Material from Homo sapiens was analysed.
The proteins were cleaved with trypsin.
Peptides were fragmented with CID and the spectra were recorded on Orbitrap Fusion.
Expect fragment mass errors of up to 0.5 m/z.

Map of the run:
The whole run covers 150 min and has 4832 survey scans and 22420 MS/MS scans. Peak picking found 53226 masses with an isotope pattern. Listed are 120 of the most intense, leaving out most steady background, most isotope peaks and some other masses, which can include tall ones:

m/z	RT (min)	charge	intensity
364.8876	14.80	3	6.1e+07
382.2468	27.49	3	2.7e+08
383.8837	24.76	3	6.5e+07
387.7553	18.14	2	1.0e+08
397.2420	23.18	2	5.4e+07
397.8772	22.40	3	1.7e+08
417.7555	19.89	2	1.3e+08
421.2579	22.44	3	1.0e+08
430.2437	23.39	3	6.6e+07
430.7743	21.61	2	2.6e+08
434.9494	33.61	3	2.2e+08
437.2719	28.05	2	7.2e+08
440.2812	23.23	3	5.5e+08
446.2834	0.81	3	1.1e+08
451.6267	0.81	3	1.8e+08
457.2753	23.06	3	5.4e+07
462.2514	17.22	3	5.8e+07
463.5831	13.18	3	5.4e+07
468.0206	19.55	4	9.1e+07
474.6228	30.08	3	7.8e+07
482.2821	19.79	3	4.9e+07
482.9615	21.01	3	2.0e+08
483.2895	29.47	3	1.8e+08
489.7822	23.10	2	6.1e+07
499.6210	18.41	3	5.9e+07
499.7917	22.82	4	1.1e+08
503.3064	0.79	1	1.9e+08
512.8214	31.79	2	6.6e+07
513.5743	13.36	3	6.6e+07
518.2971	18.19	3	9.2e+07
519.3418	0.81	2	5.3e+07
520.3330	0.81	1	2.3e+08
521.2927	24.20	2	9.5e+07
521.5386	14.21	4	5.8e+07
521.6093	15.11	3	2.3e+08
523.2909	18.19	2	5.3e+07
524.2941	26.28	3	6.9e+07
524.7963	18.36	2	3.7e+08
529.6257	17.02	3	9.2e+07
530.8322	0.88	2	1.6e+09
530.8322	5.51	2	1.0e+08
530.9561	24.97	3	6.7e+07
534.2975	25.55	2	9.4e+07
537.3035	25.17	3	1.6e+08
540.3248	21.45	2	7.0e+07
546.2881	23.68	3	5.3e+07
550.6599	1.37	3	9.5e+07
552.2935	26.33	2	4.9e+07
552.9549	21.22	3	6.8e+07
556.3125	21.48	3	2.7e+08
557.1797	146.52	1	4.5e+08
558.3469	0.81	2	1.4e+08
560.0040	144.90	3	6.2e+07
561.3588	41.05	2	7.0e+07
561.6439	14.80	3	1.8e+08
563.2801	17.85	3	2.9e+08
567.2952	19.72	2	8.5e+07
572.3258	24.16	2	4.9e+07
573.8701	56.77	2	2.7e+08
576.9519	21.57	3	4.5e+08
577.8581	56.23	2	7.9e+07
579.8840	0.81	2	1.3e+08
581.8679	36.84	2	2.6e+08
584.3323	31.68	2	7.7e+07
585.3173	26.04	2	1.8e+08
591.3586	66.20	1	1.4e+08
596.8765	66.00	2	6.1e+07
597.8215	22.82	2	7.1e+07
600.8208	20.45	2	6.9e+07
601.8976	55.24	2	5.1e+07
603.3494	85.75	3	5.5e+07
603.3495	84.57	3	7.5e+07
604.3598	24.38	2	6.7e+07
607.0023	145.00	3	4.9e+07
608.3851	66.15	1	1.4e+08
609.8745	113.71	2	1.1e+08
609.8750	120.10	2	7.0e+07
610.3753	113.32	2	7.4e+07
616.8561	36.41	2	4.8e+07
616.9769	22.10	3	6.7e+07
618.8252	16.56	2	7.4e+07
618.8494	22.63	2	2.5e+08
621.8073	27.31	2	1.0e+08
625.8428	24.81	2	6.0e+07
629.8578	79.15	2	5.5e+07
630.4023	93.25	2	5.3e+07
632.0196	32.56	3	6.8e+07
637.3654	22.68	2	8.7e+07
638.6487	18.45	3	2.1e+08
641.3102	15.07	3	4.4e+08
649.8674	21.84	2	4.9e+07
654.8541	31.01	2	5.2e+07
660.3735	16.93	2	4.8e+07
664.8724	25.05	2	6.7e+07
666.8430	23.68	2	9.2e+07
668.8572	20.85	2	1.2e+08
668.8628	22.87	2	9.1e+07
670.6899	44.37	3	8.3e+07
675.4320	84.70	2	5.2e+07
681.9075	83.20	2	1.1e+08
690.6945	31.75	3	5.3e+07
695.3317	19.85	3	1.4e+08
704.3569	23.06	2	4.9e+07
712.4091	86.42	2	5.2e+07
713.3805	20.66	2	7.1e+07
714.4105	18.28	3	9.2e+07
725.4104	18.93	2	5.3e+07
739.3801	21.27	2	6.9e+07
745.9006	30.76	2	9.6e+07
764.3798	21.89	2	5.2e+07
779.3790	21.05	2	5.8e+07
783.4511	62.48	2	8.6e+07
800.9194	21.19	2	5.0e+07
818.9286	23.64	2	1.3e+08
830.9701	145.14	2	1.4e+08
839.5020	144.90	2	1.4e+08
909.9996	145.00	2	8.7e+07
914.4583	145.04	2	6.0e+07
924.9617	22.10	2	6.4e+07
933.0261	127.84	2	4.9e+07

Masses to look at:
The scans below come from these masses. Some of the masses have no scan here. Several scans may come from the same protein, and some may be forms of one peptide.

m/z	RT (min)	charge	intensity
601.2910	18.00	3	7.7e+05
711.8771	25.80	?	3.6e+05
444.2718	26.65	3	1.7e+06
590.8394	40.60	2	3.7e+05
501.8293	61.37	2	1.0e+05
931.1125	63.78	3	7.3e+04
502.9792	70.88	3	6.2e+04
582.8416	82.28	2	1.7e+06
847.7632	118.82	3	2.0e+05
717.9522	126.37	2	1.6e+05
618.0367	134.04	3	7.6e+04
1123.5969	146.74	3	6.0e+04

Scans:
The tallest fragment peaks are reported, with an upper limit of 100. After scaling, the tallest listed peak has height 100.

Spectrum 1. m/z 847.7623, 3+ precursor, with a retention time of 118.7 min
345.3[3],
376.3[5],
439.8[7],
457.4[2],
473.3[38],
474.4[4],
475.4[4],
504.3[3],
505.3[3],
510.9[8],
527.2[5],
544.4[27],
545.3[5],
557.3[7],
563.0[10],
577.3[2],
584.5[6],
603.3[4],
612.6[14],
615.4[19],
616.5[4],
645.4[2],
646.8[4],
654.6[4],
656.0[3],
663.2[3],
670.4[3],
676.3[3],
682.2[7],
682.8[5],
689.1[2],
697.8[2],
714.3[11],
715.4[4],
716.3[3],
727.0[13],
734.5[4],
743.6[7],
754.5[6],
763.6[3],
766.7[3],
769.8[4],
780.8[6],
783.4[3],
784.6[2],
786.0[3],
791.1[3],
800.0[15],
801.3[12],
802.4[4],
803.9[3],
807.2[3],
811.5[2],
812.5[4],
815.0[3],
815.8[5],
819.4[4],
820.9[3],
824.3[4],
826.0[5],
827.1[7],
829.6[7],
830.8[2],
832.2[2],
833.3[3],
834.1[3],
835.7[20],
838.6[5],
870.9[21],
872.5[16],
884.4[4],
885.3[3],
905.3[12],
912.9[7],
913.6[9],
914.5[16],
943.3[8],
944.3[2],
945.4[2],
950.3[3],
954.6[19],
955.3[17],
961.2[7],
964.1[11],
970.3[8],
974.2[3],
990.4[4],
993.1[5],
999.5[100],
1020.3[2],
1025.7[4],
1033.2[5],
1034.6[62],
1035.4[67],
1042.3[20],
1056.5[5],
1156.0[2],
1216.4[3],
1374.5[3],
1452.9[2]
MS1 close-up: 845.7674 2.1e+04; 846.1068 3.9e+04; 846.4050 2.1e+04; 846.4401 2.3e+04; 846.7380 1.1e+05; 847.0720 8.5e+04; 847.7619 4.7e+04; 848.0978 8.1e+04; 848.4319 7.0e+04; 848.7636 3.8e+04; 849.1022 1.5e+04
Identified fragments: 376.3 is y4, 473.3 is y5, 544.4 is y6, 615.4 is y7, 714.3 is y8, 801.3 is y9, 872.5 is y10, 943.3 is y11, 1056.5 is y12, 993.1 is y21 2+, 557.3 is b3, 670.4 is b4, 510.9 is b8 2+, 800.0 is b13 2+, 835.7 is b14 2+, 870.9 is b15 2+, 914.5 is b16 2+, 964.1 is b17 2+, 999.5 is b18 2+, 1035.4 is b19 2+, 783.4 is y9-H2O, 905.3 is b16-H2O 2+, 955.3 is b17-H2O 2+, 474.4 is y5 13C, 545.3 is y6 13C, 616.5 is y7 13C, 715.4 is y8 13C, 802.4 is y9 13C, 944.3 is y11 13C
Proposed peptides:
* [+229.1629]-DPDIHAAAFGTC[+57.0215]LAASVAAPGSGR (confidence 0.99)
Protein: Plexin-B2 (PLXNB2, O15031)

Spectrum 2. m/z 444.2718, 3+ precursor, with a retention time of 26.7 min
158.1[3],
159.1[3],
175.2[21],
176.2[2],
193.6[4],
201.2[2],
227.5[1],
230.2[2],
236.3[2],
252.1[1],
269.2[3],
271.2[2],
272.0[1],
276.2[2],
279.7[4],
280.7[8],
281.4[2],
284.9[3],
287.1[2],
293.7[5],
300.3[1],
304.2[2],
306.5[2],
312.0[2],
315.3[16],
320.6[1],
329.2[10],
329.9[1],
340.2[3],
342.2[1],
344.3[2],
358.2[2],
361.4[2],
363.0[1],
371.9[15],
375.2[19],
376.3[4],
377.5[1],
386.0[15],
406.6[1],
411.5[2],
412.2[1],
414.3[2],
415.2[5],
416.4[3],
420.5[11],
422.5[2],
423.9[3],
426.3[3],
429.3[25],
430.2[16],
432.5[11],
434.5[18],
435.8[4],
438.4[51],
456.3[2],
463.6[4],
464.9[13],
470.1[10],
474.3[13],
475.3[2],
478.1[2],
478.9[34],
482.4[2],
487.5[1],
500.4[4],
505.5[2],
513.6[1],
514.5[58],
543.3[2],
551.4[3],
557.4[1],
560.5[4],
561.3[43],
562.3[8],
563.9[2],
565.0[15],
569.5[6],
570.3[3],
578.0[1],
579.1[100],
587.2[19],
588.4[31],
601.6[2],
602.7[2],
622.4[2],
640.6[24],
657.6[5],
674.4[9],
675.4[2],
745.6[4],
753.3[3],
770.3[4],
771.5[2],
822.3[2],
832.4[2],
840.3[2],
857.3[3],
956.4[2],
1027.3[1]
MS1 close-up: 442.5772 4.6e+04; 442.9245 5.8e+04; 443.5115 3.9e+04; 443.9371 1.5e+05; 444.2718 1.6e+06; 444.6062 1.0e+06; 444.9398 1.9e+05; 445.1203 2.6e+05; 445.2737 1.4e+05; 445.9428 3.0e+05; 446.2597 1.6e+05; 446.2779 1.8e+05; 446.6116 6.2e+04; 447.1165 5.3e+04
Identified fragments: 175.2 is y1, 304.2 is y2, 375.2 is y3, 474.3 is y4, 561.3 is y5, 674.4 is y6, 193.6 is b1 2+, 293.7 is b3 2+, 386.0 is b5 2+, 429.3 is b6 2+, 478.9 is b7 2+, 514.5 is b8 2+, 579.1 is b9 2+, 158.1 is y1-NH3, 543.3 is y5-H2O, 420.5 is b6-H2O 2+, 470.1 is b7-H2O 2+, 438.4 is prec-H2O 3+, 376.3 is y3 13C, 475.3 is y4 13C, 562.3 is y5 13C, 675.4 is y6 13C
Proposed peptides:
* [+229.1629]-RISAISVAER (confidence 0.99)
Protein: ATP-dependent DNA/RNA helicase DHX36 (DHX36, Q9H2U1) (or a close relative)

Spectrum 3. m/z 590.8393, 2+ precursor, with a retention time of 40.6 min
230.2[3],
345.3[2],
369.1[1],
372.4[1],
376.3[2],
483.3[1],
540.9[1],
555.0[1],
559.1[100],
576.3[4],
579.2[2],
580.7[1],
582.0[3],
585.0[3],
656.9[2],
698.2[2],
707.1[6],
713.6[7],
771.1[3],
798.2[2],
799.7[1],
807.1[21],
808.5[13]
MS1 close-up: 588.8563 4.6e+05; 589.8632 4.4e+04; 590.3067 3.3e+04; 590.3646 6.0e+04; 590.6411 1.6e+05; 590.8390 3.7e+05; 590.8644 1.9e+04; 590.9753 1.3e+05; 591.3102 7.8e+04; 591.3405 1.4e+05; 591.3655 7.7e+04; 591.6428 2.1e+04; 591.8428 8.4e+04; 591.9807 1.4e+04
Identified fragments: 808.5 is b5, 582.0 is prec-H2O 2+
Proposed peptides:
* [+229.1629]-AVM[+15.9949]NFVVR (confidence 0.60)
* something else (confidence 0.40)
Protein: Multifunctional procollagen lysine hydroxylase and glycosyltransferase LH3 (PLOD3, O60568), if the peptide is right

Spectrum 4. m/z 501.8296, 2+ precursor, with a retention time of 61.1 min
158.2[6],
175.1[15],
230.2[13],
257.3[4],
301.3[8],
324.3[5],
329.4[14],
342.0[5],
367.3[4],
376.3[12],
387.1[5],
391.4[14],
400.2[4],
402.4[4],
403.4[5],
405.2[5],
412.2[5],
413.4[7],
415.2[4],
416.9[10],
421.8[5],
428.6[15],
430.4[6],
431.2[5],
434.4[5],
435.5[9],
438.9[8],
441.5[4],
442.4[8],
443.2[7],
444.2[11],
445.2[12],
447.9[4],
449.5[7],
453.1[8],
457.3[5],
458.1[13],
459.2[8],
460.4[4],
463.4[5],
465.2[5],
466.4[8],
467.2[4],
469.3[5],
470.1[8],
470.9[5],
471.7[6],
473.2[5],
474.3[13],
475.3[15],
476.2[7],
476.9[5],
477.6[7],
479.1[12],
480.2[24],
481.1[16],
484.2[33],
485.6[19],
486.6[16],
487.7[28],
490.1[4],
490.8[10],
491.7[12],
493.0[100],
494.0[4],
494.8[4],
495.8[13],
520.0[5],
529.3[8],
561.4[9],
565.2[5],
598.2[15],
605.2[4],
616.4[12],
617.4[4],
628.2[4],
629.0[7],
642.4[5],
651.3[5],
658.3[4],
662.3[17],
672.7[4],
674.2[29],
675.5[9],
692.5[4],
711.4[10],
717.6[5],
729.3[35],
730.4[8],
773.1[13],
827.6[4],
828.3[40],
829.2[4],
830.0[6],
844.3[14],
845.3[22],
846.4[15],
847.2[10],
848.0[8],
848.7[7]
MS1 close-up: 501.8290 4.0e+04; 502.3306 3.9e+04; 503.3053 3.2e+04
Identified fragments: 175.1 is y1, 387.1 is y3, 474.3 is y4, 561.4 is y5, 674.2 is y6, 442.4 is b2, 529.3 is b3, 616.4 is b4, 729.3 is b5, 828.3 is b6, 598.2 is b4-H2O, 711.4 is b5-H2O, 493.0 is prec-H2O 2+, 617.4 is b4 13C, 730.4 is b5 13C, 829.2 is b6 13C
Proposed peptides:
* [+229.1629]-VLSSLVR (confidence 0.99)
Protein: Ribonuclease P/MRP protein subunit POP5 (POP5, Q969H6)

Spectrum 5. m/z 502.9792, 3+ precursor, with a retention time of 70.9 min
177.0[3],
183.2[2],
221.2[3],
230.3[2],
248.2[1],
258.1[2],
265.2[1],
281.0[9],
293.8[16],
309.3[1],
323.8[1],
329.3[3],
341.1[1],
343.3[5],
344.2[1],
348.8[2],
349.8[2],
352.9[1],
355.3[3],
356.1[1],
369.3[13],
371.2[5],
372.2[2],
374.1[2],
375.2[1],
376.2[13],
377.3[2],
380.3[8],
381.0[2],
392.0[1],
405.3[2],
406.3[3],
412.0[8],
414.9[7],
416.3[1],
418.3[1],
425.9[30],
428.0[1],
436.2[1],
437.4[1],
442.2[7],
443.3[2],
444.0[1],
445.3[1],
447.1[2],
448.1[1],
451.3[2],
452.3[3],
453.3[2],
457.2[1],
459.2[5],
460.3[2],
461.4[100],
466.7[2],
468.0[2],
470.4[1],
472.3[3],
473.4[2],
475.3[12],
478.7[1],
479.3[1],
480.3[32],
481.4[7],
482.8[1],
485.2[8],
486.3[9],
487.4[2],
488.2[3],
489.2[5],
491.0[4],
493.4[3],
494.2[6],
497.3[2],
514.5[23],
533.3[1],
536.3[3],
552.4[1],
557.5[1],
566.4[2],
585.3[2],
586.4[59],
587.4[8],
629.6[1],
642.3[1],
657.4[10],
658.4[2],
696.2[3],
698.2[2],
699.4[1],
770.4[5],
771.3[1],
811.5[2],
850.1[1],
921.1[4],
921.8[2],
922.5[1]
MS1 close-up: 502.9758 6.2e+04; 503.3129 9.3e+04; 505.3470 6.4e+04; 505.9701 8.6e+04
Identified fragments: 376.2 is y1, 489.2 is y2, 586.4 is y3, 293.8 is y3 2+, 657.4 is y4, 329.3 is y4 2+, 770.4 is y5, 514.5 is y7 2+, 343.3 is b1, 480.3 is b2, 369.3 is b4 2+, 425.9 is b5 2+, 461.4 is b6 2+, 566.4 is b8 2+, 472.3 is y2-NH3, 377.3 is y1 13C, 481.4 is b2 13C, 587.4 is y3 13C, 658.4 is y4 13C, 771.3 is y5 13C
Proposed peptides:
* [+229.1629]-LHPC[+57.0215]LAPIK[+229.1629] (confidence 0.99)
Protein: DNA polymerase subunit gamma-2 (POLG2, Q9UHN1)

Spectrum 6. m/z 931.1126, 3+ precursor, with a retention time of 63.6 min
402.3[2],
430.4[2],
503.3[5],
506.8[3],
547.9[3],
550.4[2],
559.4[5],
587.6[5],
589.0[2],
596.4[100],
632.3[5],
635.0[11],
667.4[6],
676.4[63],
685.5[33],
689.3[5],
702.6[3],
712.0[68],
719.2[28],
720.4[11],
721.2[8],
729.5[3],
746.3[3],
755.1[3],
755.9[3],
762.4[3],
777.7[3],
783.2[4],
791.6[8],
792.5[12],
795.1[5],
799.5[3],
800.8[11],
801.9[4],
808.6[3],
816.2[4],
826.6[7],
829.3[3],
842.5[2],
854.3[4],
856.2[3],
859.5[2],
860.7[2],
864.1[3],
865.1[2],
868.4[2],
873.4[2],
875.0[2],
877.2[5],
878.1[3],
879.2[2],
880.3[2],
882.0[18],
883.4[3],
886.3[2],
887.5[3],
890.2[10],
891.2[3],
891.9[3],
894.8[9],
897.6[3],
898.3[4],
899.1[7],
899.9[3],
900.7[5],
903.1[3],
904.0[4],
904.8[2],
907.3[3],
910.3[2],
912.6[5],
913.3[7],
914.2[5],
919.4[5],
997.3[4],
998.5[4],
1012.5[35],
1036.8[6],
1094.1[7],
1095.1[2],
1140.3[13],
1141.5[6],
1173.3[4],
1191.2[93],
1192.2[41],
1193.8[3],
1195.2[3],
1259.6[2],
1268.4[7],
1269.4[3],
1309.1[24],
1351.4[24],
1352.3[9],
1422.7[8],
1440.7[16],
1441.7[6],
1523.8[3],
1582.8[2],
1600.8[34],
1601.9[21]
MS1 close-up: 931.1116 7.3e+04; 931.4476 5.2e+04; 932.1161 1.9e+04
Identified fragments: 503.3 is y4, 632.3 is y5, 795.1 is y6, 997.3 is y8, 1191.2 is y10, 596.4 is y10 2+, 1351.4 is y11, 676.4 is y11 2+, 712.0 is y12 2+, 762.4 is y13 2+, 890.2 is y15 2+, 559.4 is b3, 719.2 is b4, 816.2 is b5, 913.3 is b6, 1012.5 is b7, 1140.3 is b8, 635.0 is b9 2+, 685.5 is b10 2+, 1440.7 is b11, 721.2 is b11 2+, 1600.8 is b12, 800.8 is b12 2+, 1309.1 is b21 2+, 1422.7 is y12 or b11-H2O, 720.4 is b4 13C, 914.2 is b6 13C, 1141.5 is b8 13C, 1192.2 is y10 13C, 1352.3 is y11 13C, 1441.7 is b11 13C, 1601.9 is b12 13C
Proposed peptides:
* [+229.1629]-TVEC[+57.0215]PPVQQTAC[+57.0215]PPDSYETQVR (confidence 0.99)
Protein: Cysteine-rich motor neuron 1 protein (CRIM1, Q9NZV1)

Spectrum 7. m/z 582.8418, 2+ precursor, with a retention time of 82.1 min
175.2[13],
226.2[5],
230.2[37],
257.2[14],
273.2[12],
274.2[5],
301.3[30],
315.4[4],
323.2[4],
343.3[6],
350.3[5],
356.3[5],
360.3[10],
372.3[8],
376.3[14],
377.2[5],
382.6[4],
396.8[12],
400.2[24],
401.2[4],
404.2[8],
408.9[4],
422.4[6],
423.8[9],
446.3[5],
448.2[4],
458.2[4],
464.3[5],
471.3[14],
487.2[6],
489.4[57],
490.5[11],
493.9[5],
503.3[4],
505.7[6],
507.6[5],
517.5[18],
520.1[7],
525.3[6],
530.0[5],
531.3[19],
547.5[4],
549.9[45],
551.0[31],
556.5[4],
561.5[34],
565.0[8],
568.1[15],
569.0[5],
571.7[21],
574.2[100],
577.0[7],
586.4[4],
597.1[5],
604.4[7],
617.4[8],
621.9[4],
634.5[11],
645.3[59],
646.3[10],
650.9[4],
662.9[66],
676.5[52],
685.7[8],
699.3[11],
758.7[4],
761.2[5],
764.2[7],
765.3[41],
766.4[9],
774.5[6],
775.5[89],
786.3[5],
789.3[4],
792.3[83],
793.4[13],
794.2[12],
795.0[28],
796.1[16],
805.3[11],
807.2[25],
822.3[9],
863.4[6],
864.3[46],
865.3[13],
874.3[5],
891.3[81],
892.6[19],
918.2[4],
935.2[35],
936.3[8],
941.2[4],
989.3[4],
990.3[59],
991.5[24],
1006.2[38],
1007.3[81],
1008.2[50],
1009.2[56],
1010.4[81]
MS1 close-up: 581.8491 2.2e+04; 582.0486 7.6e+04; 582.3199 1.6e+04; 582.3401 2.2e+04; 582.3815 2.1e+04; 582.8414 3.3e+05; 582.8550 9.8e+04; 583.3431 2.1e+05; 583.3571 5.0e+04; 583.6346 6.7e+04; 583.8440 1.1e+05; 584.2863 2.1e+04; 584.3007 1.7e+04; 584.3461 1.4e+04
Identified fragments: 175.2 is y1, 520.1 is y4, 634.5 is y5, 765.3 is y6, 864.3 is y7, 301.3 is b1, 400.2 is b2, 531.3 is b3, 645.3 is b4, 792.3 is b5, 891.3 is b6, 990.3 is b7, 874.3 is b6-NH3, 273.2 is a1, 401.2 is b2 13C, 646.3 is b4 13C, 766.4 is y6 13C, 793.4 is b5 13C, 865.3 is y7 13C
Proposed peptides:
* [+229.1629]-AVMNFVVR (confidence 0.99)
Protein: Multifunctional procollagen lysine hydroxylase and glycosyltransferase LH3 (PLOD3, O60568)

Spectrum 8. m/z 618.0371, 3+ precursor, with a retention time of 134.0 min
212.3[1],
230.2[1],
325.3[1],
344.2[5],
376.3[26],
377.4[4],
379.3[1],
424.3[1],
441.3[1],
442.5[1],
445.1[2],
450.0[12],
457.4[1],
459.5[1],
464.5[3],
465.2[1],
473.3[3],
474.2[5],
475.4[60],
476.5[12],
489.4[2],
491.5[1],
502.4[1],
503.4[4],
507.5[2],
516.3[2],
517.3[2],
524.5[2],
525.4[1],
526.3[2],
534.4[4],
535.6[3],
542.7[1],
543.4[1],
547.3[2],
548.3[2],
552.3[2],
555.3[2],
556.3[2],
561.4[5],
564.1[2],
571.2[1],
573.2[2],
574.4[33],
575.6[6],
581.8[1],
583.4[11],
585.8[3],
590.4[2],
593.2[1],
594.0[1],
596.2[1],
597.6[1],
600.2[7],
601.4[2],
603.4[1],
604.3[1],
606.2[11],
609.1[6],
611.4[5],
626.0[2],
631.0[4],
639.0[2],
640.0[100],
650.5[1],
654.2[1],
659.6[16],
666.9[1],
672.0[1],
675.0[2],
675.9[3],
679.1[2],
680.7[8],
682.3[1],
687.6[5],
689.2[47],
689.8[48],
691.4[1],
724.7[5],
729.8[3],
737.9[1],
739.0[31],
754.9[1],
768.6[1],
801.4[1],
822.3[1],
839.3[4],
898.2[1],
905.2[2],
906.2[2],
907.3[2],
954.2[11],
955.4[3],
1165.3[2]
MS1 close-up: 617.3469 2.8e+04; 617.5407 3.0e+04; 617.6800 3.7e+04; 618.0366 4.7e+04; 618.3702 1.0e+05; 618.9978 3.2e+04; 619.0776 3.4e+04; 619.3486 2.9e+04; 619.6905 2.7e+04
Identified fragments: 376.3 is y1, 475.4 is y2, 574.4 is y3, 687.6 is y4, 450.0 is y6 2+, 507.5 is y7 2+, 344.2 is b1, 611.4 is b4, 526.3 is b8 2+, 640.0 is b10 2+, 689.8 is b11 2+, 739.0 is b12 2+, 631.0 is b10-H2O 2+, 583.4 is b9 2+ or a4, 377.4 is y1 13C, 476.5 is y2 13C, 575.6 is y3 13C
Proposed peptides:
* [+229.1629]-NPGLLDDPNLVVK[+229.1629] (confidence 0.99)
Protein: Phosphatidate phosphatase LPIN3 (LPIN3, Q9BQK8)

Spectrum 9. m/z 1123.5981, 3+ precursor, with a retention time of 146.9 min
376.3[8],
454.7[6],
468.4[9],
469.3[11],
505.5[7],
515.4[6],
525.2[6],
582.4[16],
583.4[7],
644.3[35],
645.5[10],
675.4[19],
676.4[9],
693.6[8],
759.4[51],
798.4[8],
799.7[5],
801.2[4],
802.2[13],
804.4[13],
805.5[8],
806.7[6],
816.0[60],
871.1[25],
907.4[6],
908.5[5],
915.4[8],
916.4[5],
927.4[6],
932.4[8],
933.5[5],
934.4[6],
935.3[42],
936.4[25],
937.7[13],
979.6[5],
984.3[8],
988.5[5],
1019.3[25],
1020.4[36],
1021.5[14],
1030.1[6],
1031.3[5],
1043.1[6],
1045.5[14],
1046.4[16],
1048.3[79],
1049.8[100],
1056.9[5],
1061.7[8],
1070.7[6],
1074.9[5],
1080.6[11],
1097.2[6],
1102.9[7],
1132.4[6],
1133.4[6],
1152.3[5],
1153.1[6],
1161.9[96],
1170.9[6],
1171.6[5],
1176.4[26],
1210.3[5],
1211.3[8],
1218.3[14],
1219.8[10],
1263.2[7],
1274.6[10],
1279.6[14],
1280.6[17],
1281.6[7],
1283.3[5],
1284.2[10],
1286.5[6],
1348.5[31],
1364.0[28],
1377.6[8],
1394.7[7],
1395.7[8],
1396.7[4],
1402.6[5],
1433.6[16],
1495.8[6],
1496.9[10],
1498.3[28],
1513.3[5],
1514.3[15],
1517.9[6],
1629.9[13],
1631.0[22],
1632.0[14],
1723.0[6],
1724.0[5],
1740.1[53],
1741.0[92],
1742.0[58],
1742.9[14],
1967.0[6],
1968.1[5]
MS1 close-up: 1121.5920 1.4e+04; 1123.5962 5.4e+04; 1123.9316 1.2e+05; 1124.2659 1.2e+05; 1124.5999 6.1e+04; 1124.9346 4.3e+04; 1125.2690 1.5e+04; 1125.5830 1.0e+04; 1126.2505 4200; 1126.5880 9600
Identified fragments: 376.3 is y1, 675.4 is y4, 804.4 is y5, 932.4 is y6, 1019.3 is y7, 1132.4 is y8, 1279.6 is y9, 1394.7 is y10, 1495.8 is y11, 1740.1 is y13, 1967.0 is y15, 515.4 is b3, 644.3 is b4, 798.4 is b6, 935.3 is b7, 468.4 is b7 2+, 1048.3 is b8, 1402.6 is b12, 1629.9 is b14, 937.7 is b16 2+, 1045.5 is b18 2+, 1283.3 is b22 2+, 915.4 is y6-NH3, 1377.6 is y10-NH3, 907.4 is a7, 1274.6 is b22-NH3 2+ or b22-H2O 2+, 645.5 is b4 13C, 676.4 is y4 13C, 805.5 is y5 13C, 916.4 is y6-NH3 13C, 933.5 is y6 13C, 936.4 is b7 13C, 1968.1 is y15 13C
Proposed peptides:
* [+229.1629]-DGIEPGHIPGTVNIPFTDFLSQEGLEK[+229.1629] (confidence 0.99)
Protein: 3-mercaptopyruvate sulfurtransferase (MPST, P25325)

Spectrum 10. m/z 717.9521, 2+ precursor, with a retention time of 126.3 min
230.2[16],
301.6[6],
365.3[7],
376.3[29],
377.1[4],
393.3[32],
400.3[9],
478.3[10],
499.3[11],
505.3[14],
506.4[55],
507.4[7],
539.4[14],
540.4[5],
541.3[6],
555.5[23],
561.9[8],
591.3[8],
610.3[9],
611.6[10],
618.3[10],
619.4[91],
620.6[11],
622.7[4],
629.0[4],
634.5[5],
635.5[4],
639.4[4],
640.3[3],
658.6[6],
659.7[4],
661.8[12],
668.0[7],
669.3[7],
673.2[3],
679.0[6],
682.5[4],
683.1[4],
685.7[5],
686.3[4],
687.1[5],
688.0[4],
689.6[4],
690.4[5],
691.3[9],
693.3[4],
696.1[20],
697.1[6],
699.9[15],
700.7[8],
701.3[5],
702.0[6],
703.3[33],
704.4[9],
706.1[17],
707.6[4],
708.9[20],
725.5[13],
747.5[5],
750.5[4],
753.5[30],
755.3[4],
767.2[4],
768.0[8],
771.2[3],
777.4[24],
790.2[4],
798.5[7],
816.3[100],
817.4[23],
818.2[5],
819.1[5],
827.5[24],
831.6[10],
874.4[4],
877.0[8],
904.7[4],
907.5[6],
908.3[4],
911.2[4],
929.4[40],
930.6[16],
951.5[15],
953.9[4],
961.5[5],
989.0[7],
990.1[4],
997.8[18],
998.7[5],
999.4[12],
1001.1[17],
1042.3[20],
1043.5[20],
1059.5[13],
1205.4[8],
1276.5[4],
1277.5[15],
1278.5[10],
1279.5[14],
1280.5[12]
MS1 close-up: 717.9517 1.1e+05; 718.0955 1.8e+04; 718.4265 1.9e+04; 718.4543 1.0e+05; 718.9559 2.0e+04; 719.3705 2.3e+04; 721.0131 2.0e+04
Identified fragments: 376.3 is y1, 505.3 is y2, 618.3 is y3, 816.3 is y5, 929.4 is y6, 393.3 is b1, 506.4 is b2, 619.4 is b3, 930.6 is b6, 1059.5 is b7, 798.5 is y5-H2O, 365.3 is a1, 478.3 is a2, 591.3 is a3, 708.9 is prec-H2O 2+, 377.1 is y1 13C, 507.4 is b2 13C
Proposed peptides:
* [+229.1629]-YILPTLEK[+229.1629] (confidence 0.99)
Protein: Caspase activity and apoptosis inhibitor 1 (CAAP1, Q9H8G2)

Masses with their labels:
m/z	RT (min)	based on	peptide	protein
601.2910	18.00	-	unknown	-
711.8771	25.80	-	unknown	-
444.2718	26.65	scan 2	[+229.1629]-RISAISVAER	DHX36 (or a close relative)
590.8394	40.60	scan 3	[+229.1629]-AVM[+15.9949]NFVVR (uncertain)	PLOD3, if the peptide is right
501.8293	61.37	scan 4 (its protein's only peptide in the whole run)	[+229.1629]-VLSSLVR	POP5 (rests on one peptide)
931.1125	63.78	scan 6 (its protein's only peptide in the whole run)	[+229.1629]-TVEC[+57.0215]PPVQQTAC[+57.0215]PPDSYETQVR	CRIM1 (rests on one peptide)
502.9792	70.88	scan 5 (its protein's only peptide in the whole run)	[+229.1629]-LHPC[+57.0215]LAPIK[+229.1629]	POLG2 (rests on one peptide)
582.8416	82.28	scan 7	[+229.1629]-AVMNFVVR	PLOD3
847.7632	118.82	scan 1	[+229.1629]-DPDIHAAAFGTC[+57.0215]LAASVAAPGSGR	PLXNB2
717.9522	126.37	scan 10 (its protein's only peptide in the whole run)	[+229.1629]-YILPTLEK[+229.1629]	CAAP1 (rests on one peptide)
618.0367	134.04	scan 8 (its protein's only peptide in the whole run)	[+229.1629]-NPGLLDDPNLVVK[+229.1629]	LPIN3 (rests on one peptide)
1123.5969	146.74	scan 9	[+229.1629]-DGIEPGHIPGTVNIPFTDFLSQEGLEK[+229.1629]	MPST